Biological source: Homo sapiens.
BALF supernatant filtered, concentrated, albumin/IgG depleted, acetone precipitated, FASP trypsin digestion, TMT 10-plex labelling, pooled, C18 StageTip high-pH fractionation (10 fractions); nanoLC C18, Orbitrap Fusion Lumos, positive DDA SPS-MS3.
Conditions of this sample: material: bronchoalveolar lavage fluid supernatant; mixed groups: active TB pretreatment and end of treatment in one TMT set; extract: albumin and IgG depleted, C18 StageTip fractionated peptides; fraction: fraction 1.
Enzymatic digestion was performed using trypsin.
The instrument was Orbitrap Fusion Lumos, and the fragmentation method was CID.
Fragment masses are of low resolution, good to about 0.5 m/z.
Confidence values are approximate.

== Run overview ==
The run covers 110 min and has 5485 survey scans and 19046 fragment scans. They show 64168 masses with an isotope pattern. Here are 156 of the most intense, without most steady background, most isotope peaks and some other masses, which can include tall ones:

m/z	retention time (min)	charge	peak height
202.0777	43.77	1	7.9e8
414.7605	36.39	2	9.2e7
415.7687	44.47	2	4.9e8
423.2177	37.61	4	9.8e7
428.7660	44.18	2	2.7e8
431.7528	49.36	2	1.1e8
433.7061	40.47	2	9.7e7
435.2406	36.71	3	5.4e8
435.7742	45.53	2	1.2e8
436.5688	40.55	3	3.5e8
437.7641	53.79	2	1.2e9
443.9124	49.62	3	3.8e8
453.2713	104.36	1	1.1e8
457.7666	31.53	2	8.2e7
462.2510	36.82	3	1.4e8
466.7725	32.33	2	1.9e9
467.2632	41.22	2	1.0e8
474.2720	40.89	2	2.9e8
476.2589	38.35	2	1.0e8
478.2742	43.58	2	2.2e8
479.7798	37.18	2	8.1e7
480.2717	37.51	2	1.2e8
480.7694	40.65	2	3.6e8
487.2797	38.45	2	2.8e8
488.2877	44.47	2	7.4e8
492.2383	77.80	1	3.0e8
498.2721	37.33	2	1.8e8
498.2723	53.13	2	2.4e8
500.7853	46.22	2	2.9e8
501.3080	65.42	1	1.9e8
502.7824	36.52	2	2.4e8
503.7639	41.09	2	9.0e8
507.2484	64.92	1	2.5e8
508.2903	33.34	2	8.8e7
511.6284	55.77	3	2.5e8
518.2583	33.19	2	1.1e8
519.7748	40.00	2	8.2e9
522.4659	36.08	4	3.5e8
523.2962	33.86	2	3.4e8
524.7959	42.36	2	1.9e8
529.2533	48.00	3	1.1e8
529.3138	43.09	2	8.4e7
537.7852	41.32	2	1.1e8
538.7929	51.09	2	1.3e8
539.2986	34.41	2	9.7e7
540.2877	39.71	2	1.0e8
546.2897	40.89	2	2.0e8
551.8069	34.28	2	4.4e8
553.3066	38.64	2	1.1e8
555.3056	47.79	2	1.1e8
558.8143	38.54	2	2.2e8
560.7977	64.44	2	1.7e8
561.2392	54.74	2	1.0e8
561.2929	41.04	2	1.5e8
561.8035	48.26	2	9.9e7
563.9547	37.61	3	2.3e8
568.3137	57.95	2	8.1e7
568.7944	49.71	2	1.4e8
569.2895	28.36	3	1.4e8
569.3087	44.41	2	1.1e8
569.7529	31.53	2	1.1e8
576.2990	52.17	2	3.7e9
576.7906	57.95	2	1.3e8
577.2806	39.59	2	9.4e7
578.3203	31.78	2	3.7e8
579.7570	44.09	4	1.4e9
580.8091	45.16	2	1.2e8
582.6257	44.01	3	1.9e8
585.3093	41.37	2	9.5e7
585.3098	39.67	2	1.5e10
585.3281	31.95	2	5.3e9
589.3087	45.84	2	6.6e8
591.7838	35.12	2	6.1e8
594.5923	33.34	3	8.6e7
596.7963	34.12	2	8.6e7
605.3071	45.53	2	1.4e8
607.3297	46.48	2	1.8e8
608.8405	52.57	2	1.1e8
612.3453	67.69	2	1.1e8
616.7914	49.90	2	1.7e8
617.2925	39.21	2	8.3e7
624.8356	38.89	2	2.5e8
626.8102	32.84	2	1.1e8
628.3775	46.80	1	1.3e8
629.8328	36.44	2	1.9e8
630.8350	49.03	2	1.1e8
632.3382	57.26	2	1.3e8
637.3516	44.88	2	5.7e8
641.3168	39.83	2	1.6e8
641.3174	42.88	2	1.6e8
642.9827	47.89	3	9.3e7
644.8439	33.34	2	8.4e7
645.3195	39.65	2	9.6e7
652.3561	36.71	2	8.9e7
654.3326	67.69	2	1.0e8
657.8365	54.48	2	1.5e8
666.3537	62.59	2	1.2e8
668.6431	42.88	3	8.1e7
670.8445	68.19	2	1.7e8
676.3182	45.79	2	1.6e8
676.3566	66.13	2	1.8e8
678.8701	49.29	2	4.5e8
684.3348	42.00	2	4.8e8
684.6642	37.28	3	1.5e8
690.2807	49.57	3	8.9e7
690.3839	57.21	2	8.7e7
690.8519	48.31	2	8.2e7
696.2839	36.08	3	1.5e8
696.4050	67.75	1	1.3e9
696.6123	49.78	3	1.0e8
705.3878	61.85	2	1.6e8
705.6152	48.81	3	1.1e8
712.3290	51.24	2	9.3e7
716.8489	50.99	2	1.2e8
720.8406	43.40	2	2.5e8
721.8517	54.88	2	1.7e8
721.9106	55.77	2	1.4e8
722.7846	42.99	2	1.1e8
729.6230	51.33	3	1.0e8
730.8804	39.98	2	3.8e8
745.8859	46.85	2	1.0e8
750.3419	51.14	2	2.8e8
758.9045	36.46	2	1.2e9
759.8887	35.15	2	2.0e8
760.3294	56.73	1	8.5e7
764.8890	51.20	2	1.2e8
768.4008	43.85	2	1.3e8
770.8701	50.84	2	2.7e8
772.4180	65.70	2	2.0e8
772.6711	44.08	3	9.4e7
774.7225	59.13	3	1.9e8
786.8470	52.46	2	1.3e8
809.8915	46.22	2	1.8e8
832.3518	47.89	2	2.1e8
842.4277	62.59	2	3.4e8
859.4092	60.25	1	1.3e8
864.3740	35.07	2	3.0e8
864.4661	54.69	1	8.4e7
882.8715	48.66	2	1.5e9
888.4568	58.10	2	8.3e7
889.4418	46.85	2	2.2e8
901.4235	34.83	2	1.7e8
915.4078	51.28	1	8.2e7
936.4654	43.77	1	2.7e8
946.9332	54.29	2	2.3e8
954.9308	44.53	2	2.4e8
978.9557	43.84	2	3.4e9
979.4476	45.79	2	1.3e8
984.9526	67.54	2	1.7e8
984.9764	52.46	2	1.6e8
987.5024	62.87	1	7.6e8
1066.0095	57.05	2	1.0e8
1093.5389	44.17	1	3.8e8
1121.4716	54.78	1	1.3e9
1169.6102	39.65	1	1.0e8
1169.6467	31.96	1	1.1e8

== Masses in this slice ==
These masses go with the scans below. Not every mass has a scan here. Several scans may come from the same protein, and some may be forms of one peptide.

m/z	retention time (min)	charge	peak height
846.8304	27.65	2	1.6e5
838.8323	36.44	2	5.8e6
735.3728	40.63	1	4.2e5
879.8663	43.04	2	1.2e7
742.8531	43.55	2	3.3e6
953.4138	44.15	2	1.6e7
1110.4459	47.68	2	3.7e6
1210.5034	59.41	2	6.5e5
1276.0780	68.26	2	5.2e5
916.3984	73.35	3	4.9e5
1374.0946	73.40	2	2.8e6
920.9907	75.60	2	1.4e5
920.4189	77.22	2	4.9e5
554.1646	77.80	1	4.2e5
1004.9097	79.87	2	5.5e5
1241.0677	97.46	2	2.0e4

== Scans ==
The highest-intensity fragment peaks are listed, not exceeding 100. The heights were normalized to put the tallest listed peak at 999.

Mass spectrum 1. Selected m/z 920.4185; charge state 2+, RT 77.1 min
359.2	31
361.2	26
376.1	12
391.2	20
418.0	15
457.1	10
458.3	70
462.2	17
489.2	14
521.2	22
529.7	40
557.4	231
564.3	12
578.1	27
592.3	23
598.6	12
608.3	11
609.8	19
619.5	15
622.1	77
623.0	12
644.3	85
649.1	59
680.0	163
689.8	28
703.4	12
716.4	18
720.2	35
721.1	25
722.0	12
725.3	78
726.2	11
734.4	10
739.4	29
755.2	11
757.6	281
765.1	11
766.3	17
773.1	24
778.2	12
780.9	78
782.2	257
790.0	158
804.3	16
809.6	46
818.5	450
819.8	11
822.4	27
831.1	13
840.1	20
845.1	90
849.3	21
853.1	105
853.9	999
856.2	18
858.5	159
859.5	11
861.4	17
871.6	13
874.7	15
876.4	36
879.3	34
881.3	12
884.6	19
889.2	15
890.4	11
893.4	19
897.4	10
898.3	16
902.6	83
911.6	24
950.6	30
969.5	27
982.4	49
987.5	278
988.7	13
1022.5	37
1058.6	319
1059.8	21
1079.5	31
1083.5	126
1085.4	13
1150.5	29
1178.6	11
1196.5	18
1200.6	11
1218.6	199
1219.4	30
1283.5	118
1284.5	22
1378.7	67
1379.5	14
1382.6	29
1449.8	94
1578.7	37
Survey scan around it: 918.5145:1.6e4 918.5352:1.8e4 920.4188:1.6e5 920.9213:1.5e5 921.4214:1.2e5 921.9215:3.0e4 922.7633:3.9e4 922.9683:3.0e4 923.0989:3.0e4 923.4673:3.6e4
Match: [+229.1629]-EVVSLTEAC[+57.0215]C[+57.0215]AEGAD, secure, 99%
Protein: Vitamin D-binding protein (GC, P02774)
Peak assignments: [(391.2, "y4"), (622.1, "y6"), (782.2, "y7"), (982.4, "y9"), (1083.5, "y10"), (1283.5, "y12"), (1382.6, "y13"), (359.2, "b1"), (458.3, "b2"), (557.4, "b3"), (644.3, "b4"), (757.6, "b5"), (858.5, "b6"), (987.5, "b7"), (1058.6, "b8"), (1218.6, "b9"), (1378.7, "b10"), (1449.8, "b11"), (1578.7, "b12"), (739.4, "b5-18"), (969.5, "b7-18"), (911.6, "p-18^2"), (623.0, "y6 M+1"), (859.5, "b6 M+1"), (1059.8, "b8 M+1"), (1284.5, "y12 M+1"), (1379.5, "b10 M+1")]

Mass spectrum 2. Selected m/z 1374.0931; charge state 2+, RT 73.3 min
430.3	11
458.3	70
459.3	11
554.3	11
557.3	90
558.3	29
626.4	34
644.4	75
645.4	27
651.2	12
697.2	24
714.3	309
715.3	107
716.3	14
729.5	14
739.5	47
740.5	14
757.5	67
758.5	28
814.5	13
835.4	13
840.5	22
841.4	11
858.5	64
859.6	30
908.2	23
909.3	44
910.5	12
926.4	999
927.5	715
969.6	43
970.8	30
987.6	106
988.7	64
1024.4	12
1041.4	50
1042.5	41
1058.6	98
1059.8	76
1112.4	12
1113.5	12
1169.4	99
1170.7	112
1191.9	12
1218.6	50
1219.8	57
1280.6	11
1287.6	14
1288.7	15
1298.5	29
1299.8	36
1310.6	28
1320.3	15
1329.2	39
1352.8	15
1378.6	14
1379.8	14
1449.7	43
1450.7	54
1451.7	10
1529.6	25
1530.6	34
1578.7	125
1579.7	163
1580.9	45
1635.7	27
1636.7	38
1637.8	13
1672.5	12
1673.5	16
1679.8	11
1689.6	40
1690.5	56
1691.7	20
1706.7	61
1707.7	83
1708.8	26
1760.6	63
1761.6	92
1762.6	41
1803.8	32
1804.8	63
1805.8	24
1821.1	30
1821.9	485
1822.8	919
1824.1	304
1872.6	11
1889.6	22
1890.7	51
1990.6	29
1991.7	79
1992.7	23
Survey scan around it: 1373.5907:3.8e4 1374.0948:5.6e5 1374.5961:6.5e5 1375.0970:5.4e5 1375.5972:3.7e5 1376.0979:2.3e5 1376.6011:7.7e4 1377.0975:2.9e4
Compared with scan 1, the neutral mass is about 907.35 Da heavier. Shared peaks include scan 1's b5, b6, b7, b8, b9, b10, b11 and b12. Shifted by that mass: scan 1's y4 to 1298.5 (y11 here), y6 to 1529.6 (y13 here), y7 to 1689.6 (y14 here), y9 to 1889.6 (y16 here), y10 to 1990.6 (y17 here).
Match: [+229.1629]-EVVSLTEAC[+57.0215]C[+57.0215]AEGADPDC[+57.0215]YDTR, secure, 99%
Protein: Vitamin D-binding protein (GC, P02774)
Peak assignments: [(714.3, "y5"), (926.4, "y7"), (1041.4, "y8"), (1112.4, "y9"), (1169.4, "y10"), (1298.5, "y11"), (1529.6, "y13"), (1689.6, "y14"), (1760.6, "y15"), (1889.6, "y16"), (1990.6, "y17"), (458.3, "b2"), (557.3, "b3"), (644.4, "b4"), (757.5, "b5"), (858.5, "b6"), (987.6, "b7"), (1058.6, "b8"), (1218.6, "b9"), (1378.6, "b10"), (1449.7, "b11"), (1578.7, "b12"), (1635.7, "b13"), (1706.7, "b14"), (1821.9, "b15"), (697.2, "y5-17"), (909.3, "y7-17"), (626.4, "b4-18"), (739.5, "b5-18"), (840.5, "b6-18"), (969.6, "b7-18"), (1803.8, "b15-18"), (1804.8, "b15-17"), (430.3, "a2"), (459.3, "b2 M+1"), (558.3, "b3 M+1"), (645.4, "b4 M+1"), (715.3, "y5 M+1"), (740.5, "b5-18 M+1"), (758.5, "b5 M+1"), (841.4, "b6-18 M+1"), (859.6, "b6 M+1"), (910.5, "y7-17 M+1"), (927.5, "y7 M+1"), (970.8, "b7-18 M+1"), (988.7, "b7 M+1"), (1042.5, "y8 M+1"), (1059.8, "b8 M+1"), (1805.8, "b15-17 M+1")]

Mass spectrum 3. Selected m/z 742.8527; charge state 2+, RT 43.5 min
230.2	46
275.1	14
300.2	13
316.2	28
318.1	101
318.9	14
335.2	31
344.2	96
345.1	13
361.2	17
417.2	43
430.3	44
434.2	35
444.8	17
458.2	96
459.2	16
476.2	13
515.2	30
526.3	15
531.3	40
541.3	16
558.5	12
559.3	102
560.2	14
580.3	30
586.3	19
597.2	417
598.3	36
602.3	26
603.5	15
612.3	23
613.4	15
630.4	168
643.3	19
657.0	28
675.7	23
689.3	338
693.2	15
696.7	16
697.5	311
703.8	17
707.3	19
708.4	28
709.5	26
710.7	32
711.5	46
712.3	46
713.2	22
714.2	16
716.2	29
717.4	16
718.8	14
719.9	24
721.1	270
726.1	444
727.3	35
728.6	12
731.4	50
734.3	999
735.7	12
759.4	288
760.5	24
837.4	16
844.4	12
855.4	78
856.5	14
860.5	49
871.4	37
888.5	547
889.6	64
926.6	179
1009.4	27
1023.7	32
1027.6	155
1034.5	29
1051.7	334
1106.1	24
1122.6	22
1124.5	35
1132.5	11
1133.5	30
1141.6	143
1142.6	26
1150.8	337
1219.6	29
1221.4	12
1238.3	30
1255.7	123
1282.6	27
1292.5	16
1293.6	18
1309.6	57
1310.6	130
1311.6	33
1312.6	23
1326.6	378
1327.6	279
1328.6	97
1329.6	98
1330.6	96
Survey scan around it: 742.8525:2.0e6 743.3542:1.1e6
Match: [+229.1629]-NNTAEEYVC[+57.0215]R, secure, 99%
Protein: Protein-glutamine gamma-glutamyltransferase 2 (TGM2, P21980)
Peak assignments: [(335.2, "y2"), (434.2, "y3"), (597.2, "y4"), (726.1, "y5"), (855.4, "y6"), (926.6, "y7"), (1027.6, "y8"), (1141.6, "y9"), (344.2, "b1"), (458.2, "b2"), (559.3, "b3"), (630.4, "b4"), (759.4, "b5"), (888.5, "b6"), (1051.7, "b7"), (1150.8, "b8"), (1310.6, "b9"), (318.1, "y2-17"), (417.2, "y3-17"), (580.3, "y4-17"), (708.4, "y5-18"), (1009.4, "y8-18"), (1124.5, "y9-17"), (612.3, "b4-18"), (871.4, "b6-17"), (1034.5, "b7-17"), (1133.5, "b8-17"), (316.2, "a1"), (430.3, "a2"), (531.3, "a3"), (602.3, "a4"), (860.5, "a6"), (1122.6, "a8"), (734.3, "p-18^2"), (459.2, "b2 M+1"), (560.2, "b3 M+1"), (598.3, "y4 M+1"), (760.5, "b5 M+1"), (856.5, "y6 M+1"), (889.6, "b6 M+1"), (1142.6, "y9 M+1"), (1311.6, "b9 M+1")]

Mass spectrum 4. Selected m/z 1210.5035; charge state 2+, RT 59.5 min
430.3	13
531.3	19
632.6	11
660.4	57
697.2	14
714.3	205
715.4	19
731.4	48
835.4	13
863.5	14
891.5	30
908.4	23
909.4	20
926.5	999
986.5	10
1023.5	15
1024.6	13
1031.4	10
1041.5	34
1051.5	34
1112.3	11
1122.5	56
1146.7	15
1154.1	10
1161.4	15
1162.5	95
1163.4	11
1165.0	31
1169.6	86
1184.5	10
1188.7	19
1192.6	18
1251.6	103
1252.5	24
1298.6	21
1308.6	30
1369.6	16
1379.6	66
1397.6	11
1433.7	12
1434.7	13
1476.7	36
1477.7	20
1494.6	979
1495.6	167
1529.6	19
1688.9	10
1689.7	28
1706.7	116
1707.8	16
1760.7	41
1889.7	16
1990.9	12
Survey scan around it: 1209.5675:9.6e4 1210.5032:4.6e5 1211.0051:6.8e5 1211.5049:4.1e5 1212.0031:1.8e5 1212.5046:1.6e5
Compared with scan 2, the neutral mass is about 327.18 Da lighter. Shared peaks include scan 2's y5, y7, y8, y10, y11 and y15. Shifted by that mass: scan 2's b5 to 430.3 (b2 here), b7 to 660.4 (b4 here), b8 to 731.4 (b5 here), b9 to 891.5 (b6 here), b10 to 1051.5 (b7 here).
Match: [+229.1629]-SLTEAC[+57.0215]C[+57.0215]AEGADPDC[+57.0215]YDTR, secure, 99%
Protein: Vitamin D-binding protein (GC, P02774)
Peak assignments: [(714.3, "y5"), (926.5, "y7"), (1041.5, "y8"), (1169.6, "y10"), (1298.6, "y11"), (1760.7, "y15"), (430.3, "b2"), (660.4, "b4"), (731.4, "b5"), (891.5, "b6"), (1051.5, "b7"), (1122.5, "b8"), (1251.6, "b9"), (1308.6, "b10"), (1379.6, "b11"), (1494.6, "b12"), (1706.7, "b14"), (908.4, "y7-18"), (1476.7, "b12-18"), (715.4, "y5 M+1"), (1252.5, "b9 M+1"), (1477.7, "b12-18 M+1"), (1495.6, "b12 M+1"), (1707.8, "b14 M+1")]

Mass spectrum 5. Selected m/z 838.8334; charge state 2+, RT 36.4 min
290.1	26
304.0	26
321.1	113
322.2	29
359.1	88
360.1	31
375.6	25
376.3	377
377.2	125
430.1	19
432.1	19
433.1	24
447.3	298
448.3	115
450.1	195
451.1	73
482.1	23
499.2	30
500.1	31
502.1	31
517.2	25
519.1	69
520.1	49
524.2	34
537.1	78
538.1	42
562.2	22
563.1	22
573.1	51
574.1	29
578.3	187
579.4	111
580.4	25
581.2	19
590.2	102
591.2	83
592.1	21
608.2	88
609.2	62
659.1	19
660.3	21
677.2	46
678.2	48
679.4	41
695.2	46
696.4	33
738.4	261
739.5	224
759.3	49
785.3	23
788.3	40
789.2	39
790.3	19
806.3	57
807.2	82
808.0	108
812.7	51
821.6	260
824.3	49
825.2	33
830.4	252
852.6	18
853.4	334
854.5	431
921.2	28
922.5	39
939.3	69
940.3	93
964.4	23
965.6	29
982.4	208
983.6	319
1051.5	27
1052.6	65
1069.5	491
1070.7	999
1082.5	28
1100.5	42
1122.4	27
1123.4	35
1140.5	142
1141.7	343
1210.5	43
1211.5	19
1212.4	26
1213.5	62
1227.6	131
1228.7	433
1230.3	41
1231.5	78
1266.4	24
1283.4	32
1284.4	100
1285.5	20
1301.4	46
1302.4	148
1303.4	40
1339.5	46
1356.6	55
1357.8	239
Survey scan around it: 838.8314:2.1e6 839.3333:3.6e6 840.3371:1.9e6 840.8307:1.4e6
Match: C[+57.0215]C[+57.0215]ESASEDC[+57.0215]MAK[+229.1629], secure, 99%
Protein: Vitamin D-binding protein (GC, P02774)
Peak assignments: [(376.3, "y1"), (447.3, "y2"), (578.3, "y3"), (738.4, "y4"), (853.4, "y5"), (982.4, "y6"), (1069.5, "y7"), (1140.5, "y8"), (1227.6, "y9"), (1356.6, "y10"), (321.1, "b2"), (450.1, "b3"), (537.1, "b4"), (608.2, "b5"), (695.2, "b6"), (824.3, "b7"), (939.3, "b8"), (1230.3, "b10"), (1301.4, "b11"), (964.4, "y6-18"), (1051.5, "y7-18"), (1123.4, "y8-17"), (432.1, "b3-18"), (519.1, "b4-18"), (590.2, "b5-18"), (677.2, "b6-18"), (806.3, "b7-18"), (921.2, "b8-18"), (1212.4, "b10-18"), (1283.4, "b11-18"), (377.2, "y1 M+1"), (448.3, "y2 M+1"), (451.1, "b3 M+1"), (825.2, "b7 M+1")]

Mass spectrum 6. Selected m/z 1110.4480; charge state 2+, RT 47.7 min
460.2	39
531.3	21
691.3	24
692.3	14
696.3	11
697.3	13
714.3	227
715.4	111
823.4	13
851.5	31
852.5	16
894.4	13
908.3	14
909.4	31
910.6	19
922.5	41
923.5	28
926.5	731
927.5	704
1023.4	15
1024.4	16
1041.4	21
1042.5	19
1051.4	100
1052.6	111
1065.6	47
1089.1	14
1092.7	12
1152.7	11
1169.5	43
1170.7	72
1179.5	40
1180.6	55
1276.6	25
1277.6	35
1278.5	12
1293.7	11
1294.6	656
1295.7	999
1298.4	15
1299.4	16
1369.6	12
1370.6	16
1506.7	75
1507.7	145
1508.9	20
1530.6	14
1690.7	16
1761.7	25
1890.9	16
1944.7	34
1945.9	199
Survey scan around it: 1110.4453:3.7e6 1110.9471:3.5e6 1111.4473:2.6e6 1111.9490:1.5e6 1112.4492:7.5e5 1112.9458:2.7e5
Relative to scan 4, this peptide measures about 200.11 Da lighter. The peaks in common include scan 4's y5, y7, y8 and y10. Shifted by that mass: scan 4's b4 to 460.2 (b2 here), b5 to 531.3 (b3 here), b6 to 691.3 (b4 here), b7 to 851.5 (b5 here), b8 to 922.5 (b6 here).
Match: [+229.1629]-TEAC[+57.0215]C[+57.0215]AEGADPDC[+57.0215]YDTR, secure, 99%
Protein: Vitamin D-binding protein (GC, P02774)
Peak assignments: [(714.3, "y5"), (926.5, "y7"), (1041.4, "y8"), (1169.5, "y10"), (460.2, "b2"), (531.3, "b3"), (691.3, "b4"), (851.5, "b5"), (922.5, "b6"), (1051.4, "b7"), (1179.5, "b9"), (1294.6, "b10"), (1506.7, "b12"), (1944.7, "b15"), (909.4, "y7-17"), (1276.6, "b10-18"), (1277.6, "b10-17"), (715.4, "y5 M+1"), (852.5, "b5 M+1"), (923.5, "b6 M+1"), (1278.5, "b10-17 M+1")]

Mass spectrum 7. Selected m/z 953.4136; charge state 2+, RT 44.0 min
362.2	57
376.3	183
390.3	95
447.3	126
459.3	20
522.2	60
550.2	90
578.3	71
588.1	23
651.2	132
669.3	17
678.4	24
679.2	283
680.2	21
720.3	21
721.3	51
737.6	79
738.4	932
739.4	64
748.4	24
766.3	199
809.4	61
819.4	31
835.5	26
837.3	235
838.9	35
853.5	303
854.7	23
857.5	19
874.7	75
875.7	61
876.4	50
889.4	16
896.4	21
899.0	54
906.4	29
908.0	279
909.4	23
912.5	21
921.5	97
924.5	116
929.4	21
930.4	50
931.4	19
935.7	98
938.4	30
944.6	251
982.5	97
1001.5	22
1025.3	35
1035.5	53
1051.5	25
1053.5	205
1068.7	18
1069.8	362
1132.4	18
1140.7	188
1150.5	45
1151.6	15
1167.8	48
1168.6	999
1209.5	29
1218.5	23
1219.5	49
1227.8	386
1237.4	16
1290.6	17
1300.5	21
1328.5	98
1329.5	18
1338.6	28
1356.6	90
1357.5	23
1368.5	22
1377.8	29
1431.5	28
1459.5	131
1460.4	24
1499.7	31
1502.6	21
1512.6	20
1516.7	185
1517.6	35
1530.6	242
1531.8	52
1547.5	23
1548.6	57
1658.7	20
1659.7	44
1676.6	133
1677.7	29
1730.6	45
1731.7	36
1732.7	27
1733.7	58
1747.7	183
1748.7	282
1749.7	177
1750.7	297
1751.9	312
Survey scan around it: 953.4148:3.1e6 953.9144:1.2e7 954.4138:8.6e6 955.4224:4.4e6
Relative to scan 5, this peptide measures about 229.16 Da heavier. Recurring here: that scan's y3, y4, y5, y6, y7, y8, y9 and y10. Shifted by that mass: that scan's b2 to 550.2, b3 to 679.2, b4 to 766.3, b5 to 837.3, b6 to 924.5.
Match: [+229.1629]-C[+57.0215]C[+57.0215]ESASEDC[+57.0215]MAK[+229.1629], secure, 99%
Protein: Vitamin D-binding protein (GC, P02774)
Peak assignments: [(376.3, "y1"), (447.3, "y2"), (578.3, "y3"), (738.4, "y4"), (853.5, "y5"), (982.5, "y6"), (1069.8, "y7"), (1140.7, "y8"), (1227.8, "y9"), (1356.6, "y10"), (1516.7, "y11"), (390.3, "b1"), (550.2, "b2"), (679.2, "b3"), (766.3, "b4"), (837.3, "b5"), (924.5, "b6"), (1053.5, "b7"), (1168.6, "b8"), (1328.5, "b9"), (1459.5, "b10"), (1530.6, "b11"), (720.3, "y4-18"), (721.3, "y4-17"), (835.5, "y5-18"), (1051.5, "y7-18"), (1209.5, "y9-18"), (1338.6, "y10-18"), (1499.7, "y11-17"), (748.4, "b4-18"), (819.4, "b5-18"), (906.4, "b6-18"), (1035.5, "b7-18"), (1150.5, "b8-18"), (1512.6, "b11-18"), (362.2, "a1"), (522.2, "a2"), (651.2, "a3"), (809.4, "a5"), (896.4, "a6"), (1300.5, "a9"), (1502.6, "a11"), (944.6, "p-18^2"), (680.2, "b3 M+1"), (739.4, "y4 M+1"), (854.7, "y5 M+1"), (1151.6, "b8-18 M+1"), (1329.5, "b9 M+1"), (1357.5, "y10 M+1"), (1460.4, "b10 M+1"), (1517.6, "y11 M+1")]

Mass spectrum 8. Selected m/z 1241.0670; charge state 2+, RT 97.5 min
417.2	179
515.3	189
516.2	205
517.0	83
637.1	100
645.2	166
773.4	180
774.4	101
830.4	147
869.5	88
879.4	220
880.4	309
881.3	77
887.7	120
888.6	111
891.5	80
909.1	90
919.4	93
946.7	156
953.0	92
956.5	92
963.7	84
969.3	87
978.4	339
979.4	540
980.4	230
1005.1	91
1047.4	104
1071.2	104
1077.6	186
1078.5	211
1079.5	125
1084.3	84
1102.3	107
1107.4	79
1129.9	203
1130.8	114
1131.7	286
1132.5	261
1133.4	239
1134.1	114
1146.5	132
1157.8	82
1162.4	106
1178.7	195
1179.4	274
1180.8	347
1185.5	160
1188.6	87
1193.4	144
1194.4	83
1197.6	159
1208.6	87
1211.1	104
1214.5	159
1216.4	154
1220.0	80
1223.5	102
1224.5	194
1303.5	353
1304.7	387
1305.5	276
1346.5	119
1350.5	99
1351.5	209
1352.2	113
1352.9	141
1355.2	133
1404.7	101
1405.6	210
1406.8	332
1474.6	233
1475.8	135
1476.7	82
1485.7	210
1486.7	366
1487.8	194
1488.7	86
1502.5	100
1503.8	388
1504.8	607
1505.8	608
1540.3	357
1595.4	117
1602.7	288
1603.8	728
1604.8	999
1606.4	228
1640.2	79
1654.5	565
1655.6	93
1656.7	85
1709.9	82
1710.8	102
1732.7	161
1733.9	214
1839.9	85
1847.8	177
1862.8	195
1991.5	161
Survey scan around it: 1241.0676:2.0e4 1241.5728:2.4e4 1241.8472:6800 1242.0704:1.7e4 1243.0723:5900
Match: [+229.1629]-DAVEEGDWTATVVDQQDC[+57.0215]TL, probable, 90%
Protein: Protein-glutamine gamma-glutamyltransferase 2 (TGM2, P21980)
Peak assignments: [(879.4, "y7"), (978.4, "y8"), (1077.6, "y9"), (1178.7, "y10"), (1350.5, "y12"), (515.3, "b3"), (773.4, "b5"), (830.4, "b6"), (1131.7, "b8"), (1303.5, "b10"), (1404.7, "b11"), (1503.8, "b12"), (1602.7, "b13"), (1214.5, "b9-18"), (1485.7, "b12-18"), (774.4, "b5 M+1")]

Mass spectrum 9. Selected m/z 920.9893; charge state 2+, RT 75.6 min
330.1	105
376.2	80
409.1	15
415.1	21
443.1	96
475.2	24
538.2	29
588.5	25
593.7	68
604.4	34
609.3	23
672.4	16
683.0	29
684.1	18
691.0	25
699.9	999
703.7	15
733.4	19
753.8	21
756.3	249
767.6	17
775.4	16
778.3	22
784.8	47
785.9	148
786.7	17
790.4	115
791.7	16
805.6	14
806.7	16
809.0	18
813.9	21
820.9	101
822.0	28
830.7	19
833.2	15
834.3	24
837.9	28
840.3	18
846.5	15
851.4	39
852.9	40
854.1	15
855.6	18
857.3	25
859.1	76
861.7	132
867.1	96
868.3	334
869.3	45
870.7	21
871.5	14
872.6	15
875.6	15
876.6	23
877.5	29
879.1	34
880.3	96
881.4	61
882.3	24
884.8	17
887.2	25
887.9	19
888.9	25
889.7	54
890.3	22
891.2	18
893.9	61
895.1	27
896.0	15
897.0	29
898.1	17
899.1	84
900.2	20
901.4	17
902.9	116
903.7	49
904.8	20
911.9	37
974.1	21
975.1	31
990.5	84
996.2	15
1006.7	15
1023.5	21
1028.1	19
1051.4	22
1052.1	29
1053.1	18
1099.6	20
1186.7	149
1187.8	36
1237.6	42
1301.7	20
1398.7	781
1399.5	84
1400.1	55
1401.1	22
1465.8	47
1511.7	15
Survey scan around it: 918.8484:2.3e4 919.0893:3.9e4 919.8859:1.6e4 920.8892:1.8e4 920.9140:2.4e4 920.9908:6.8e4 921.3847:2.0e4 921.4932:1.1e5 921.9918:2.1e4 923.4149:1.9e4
Match: TVEIPDPVEAGEEVK[+229.1629], secure, 99%
Protein: Protein-glutamine gamma-glutamyltransferase 2 (TGM2, P21980)
Peak assignments: [(376.2, "y1"), (475.2, "y2"), (604.4, "y3"), (790.4, "y5"), (990.5, "y7"), (1186.7, "y9"), (1398.7, "y11"), (699.9, "y11^2"), (756.3, "y12^2"), (820.9, "y13^2"), (870.7, "y14^2"), (330.1, "b3"), (443.1, "b4"), (851.4, "b8"), (1051.4, "b10"), (1237.6, "b12"), (1465.8, "b14"), (1023.5, "a10"), (861.7, "y6 or y14-18^2"), (1187.8, "y9 M+1")]

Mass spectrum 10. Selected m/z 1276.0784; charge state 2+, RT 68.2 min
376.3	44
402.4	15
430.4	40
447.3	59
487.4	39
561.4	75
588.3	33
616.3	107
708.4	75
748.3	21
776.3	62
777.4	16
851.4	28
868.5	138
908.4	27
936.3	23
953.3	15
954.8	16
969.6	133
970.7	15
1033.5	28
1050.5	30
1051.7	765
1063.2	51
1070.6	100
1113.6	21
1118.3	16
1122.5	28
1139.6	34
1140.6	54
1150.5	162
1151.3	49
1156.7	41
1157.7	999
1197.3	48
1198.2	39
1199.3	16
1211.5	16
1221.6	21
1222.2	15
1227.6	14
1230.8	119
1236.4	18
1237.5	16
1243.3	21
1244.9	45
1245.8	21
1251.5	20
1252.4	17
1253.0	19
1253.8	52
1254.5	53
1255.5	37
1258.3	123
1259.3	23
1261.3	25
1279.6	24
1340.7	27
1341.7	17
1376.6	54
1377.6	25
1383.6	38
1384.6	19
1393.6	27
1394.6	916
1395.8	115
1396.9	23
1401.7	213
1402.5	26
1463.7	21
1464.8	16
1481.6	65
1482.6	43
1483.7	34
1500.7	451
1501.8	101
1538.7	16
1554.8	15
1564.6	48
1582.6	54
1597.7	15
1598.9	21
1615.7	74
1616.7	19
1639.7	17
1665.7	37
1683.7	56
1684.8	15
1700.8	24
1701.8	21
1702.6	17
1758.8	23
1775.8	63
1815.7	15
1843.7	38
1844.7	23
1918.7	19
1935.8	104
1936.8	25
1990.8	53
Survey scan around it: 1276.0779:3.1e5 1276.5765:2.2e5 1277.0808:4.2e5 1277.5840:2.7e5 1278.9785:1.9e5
Match: [+229.1629]-SLGEC[+57.0215]C[+57.0215]DVEDSTTC[+57.0215]FNAK[+229.1629], secure, 99%
Protein: Vitamin D-binding protein (GC, P02774)
Peak assignments: [(376.3, "y1"), (447.3, "y2"), (561.4, "y3"), (708.4, "y4"), (868.5, "y5"), (969.6, "y6"), (1070.6, "y7"), (1157.7, "y8"), (1401.7, "y10"), (1500.7, "y11"), (1615.7, "y12"), (1775.8, "y13"), (1935.8, "y14"), (487.4, "b3"), (616.3, "b4"), (776.3, "b5"), (936.3, "b6"), (1051.7, "b7"), (1150.5, "b8"), (1279.6, "b9"), (1394.6, "b10"), (1481.6, "b11"), (1582.6, "b12"), (1683.7, "b13"), (1843.7, "b14"), (1990.8, "b15"), (851.4, "y5-17"), (1139.6, "y8-18"), (1140.6, "y8-17"), (1383.6, "y10-18"), (1597.7, "y12-18"), (1758.8, "y13-17"), (1033.5, "b7-18"), (1376.6, "b10-18"), (1463.7, "b11-18"), (1564.6, "b12-18"), (1665.7, "b13-18"), (588.3, "a4"), (748.3, "a5"), (908.4, "a6"), (1122.5, "a8"), (777.4, "b5 M+1"), (970.7, "y6 M+1"), (1151.3, "b8 M+1"), (1377.6, "b10-18 M+1"), (1395.8, "b10 M+1"), (1402.5, "y10 M+1"), (1464.8, "b11-18 M+1"), (1501.8, "y11 M+1"), (1616.7, "y12 M+1"), (1684.8, "b13 M+1"), (1844.7, "b14 M+1"), (1936.8, "y14 M+1")]

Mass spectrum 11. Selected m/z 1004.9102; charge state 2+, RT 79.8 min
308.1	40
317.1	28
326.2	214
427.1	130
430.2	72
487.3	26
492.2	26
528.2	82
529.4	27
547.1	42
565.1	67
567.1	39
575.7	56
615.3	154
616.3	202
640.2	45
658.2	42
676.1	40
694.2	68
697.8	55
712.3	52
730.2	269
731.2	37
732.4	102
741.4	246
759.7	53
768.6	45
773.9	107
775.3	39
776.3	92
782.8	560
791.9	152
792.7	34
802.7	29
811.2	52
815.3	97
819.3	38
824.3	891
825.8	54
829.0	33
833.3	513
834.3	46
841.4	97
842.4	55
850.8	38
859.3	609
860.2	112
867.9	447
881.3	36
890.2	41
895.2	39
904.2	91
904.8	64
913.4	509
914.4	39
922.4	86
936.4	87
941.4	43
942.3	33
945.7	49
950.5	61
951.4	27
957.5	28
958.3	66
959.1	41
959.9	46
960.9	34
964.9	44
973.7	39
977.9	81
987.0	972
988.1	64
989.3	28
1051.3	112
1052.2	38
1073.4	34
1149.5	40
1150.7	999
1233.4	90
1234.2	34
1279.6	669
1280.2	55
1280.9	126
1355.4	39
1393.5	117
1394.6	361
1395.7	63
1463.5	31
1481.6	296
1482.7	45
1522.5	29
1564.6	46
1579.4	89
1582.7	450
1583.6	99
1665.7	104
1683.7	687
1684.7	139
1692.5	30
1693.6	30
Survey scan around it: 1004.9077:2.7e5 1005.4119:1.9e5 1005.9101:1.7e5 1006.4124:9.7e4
Against scan 10, the neutral mass is about 542.34 Da lighter. Shared peaks include that scan's b5, b6, b7, b9, b10, b11, b12 and b13. Moved by the same mass: scan 10's y5 to 326.2 (y2 here), y6 to 427.1 (y3 here), y7 to 528.2 (y4 here), y8 to 615.3 (y5 here), y10 to 859.3 (y7 here).
Match: [+229.1629]-SLGEC[+57.0215]C[+57.0215]DVEDSTTC[+57.0215]F, secure, 99%
Protein: Vitamin D-binding protein (GC, P02774)
Peak assignments: [(326.2, "y2"), (427.1, "y3"), (528.2, "y4"), (615.3, "y5"), (730.2, "y6"), (859.3, "y7"), (958.3, "y8"), (1073.4, "y9"), (1233.4, "y10"), (1393.5, "y11"), (1522.5, "y12"), (1579.4, "y13"), (1692.5, "y14"), (317.1, "b1"), (430.2, "b2"), (487.3, "b3"), (616.3, "b4"), (776.3, "b5"), (936.4, "b6"), (1051.3, "b7"), (1279.6, "b9"), (1394.6, "b10"), (1481.6, "b11"), (1582.7, "b12"), (1683.7, "b13"), (308.1, "y2-18"), (712.3, "y6-18"), (1463.5, "b11-18"), (1564.6, "b12-18"), (1665.7, "b13-18"), (731.2, "y6 M+1"), (860.2, "y7 M+1"), (1052.2, "b7 M+1"), (1395.7, "b10 M+1"), (1482.7, "b11 M+1"), (1583.6, "b12 M+1"), (1684.7, "b13 M+1"), (1693.6, "y14 M+1")]

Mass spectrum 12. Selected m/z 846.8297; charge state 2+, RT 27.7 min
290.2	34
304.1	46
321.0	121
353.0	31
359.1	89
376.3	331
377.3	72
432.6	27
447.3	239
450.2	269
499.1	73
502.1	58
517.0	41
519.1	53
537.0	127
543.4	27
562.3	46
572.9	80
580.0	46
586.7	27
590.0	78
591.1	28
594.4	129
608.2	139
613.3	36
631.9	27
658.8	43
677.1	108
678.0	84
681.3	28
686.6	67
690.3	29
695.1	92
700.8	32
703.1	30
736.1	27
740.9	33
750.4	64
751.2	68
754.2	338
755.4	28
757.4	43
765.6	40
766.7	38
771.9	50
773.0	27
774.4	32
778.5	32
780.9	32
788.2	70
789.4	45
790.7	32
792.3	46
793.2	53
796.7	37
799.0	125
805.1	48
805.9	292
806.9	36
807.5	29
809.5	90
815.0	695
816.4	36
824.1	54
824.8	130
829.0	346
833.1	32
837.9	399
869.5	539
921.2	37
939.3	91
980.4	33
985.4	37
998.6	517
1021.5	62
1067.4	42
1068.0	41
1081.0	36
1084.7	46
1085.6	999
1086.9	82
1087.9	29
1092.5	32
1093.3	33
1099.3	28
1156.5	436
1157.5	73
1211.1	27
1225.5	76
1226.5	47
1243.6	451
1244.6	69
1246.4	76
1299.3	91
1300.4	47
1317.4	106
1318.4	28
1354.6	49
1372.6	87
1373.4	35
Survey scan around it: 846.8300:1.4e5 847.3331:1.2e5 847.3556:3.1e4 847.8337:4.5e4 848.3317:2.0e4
Against scan 5, the neutral mass is about 15.99 Da heavier. Shared peaks include scan 5's b2, b3, b4, b5, b6, b8, y1 and y2. Moved by the same mass: scan 5's b10 to 1246.4, b11 to 1317.4, y3 to 594.4, y4 to 754.2, y5 to 869.5.
Match: C[+57.0215]C[+57.0215]ESASEDC[+57.0215]M[+15.9949]AK[+229.1629], secure, 99%
Protein: Vitamin D-binding protein (GC, P02774)
Peak assignments: [(376.3, "y1"), (447.3, "y2"), (594.4, "y3"), (754.2, "y4"), (869.5, "y5"), (998.6, "y6"), (1085.6, "y7"), (1156.5, "y8"), (1243.6, "y9"), (1372.6, "y10"), (321.0, "b2"), (450.2, "b3"), (537.0, "b4"), (608.2, "b5"), (695.1, "b6"), (939.3, "b8"), (1099.3, "b9"), (1246.4, "b10"), (1317.4, "b11"), (980.4, "y6-18"), (1225.5, "y9-18"), (1354.6, "y10-18"), (519.1, "b4-18"), (921.2, "b8-18"), (1299.3, "b11-18"), (837.9, "p-18^2"), (377.3, "y1 M+1"), (755.4, "y4 M+1"), (1157.5, "y8 M+1"), (1244.6, "y9 M+1"), (1300.4, "b11-18 M+1"), (1318.4, "b11 M+1")]

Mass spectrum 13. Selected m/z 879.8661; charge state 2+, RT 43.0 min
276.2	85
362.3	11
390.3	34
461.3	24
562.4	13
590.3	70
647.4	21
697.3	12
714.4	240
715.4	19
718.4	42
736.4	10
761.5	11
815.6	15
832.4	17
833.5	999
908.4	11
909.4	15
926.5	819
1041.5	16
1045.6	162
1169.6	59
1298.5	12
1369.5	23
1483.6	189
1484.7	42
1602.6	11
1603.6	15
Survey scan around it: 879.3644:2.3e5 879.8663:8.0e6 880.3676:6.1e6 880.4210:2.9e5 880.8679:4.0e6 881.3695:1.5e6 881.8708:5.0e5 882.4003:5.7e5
Against scan 6, this peptide measures about 461.16 Da lighter. Shared peaks include that scan's y5, y7, y8 and y10. Shifted by that mass: scan 6's b5 to 390.3 (b1 here), b6 to 461.3 (b2 here), b7 to 590.3 (b3 here), b9 to 718.4 (b5 here), b10 to 833.5 (b6 here).
Match: [+229.1629]-C[+57.0215]AEGADPDC[+57.0215]YDTR, secure, 99%
Protein: Vitamin D-binding protein (GC, P02774)
Peak assignments: [(276.2, "y2"), (714.4, "y5"), (926.5, "y7"), (1041.5, "y8"), (1169.6, "y10"), (1369.5, "y12"), (390.3, "b1"), (461.3, "b2"), (590.3, "b3"), (647.4, "b4"), (718.4, "b5"), (833.5, "b6"), (1045.6, "b8"), (1483.6, "b11"), (697.3, "y5-17"), (908.4, "y7-18"), (909.4, "y7-17"), (362.3, "a1"), (562.4, "a3"), (715.4, "y5 M+1"), (1484.7, "b11 M+1")]

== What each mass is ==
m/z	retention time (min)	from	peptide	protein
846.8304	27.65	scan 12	C[+57.0215]C[+57.0215]ESASEDC[+57.0215]M[+15.9949]AK[+229.1629]	GC
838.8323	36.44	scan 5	C[+57.0215]C[+57.0215]ESASEDC[+57.0215]MAK[+229.1629]	GC
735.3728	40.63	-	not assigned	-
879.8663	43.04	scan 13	[+229.1629]-C[+57.0215]AEGADPDC[+57.0215]YDTR	GC
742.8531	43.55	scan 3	[+229.1629]-NNTAEEYVC[+57.0215]R	TGM2
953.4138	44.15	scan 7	[+229.1629]-C[+57.0215]C[+57.0215]ESASEDC[+57.0215]MAK[+229.1629]	GC
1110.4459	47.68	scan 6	[+229.1629]-TEAC[+57.0215]C[+57.0215]AEGADPDC[+57.0215]YDTR	GC
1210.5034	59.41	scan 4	[+229.1629]-SLTEAC[+57.0215]C[+57.0215]AEGADPDC[+57.0215]YDTR	GC
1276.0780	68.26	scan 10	[+229.1629]-SLGEC[+57.0215]C[+57.0215]DVEDSTTC[+57.0215]FNAK[+229.1629]	GC
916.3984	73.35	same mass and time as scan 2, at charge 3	[+229.1629]-EVVSLTEAC[+57.0215]C[+57.0215]AEGADPDC[+57.0215]YDTR	GC
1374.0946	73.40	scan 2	[+229.1629]-EVVSLTEAC[+57.0215]C[+57.0215]AEGADPDC[+57.0215]YDTR	GC
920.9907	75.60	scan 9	TVEIPDPVEAGEEVK[+229.1629]	TGM2
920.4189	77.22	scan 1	[+229.1629]-EVVSLTEAC[+57.0215]C[+57.0215]AEGAD	GC
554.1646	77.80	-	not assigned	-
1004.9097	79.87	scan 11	[+229.1629]-SLGEC[+57.0215]C[+57.0215]DVEDSTTC[+57.0215]F	GC
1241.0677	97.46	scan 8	[+229.1629]-DAVEEGDWTATVVDQQDC[+57.0215]TL	TGM2

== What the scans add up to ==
- Scans 1, 2, 4, 5, 6, 7, 10, 11, 12 and 13: 8 peptides of Vitamin D-binding protein (GC, P02774). These scans cover residues 66-87, 265-276 and 371-388 of its 474 residues.
- Scans 3, 8 and 9: 3 peptides of Protein-glutamine gamma-glutamyltransferase 2 (TGM2, P21980). These scans cover residues 81-100, 497-506 and 635-649 of its 687 residues.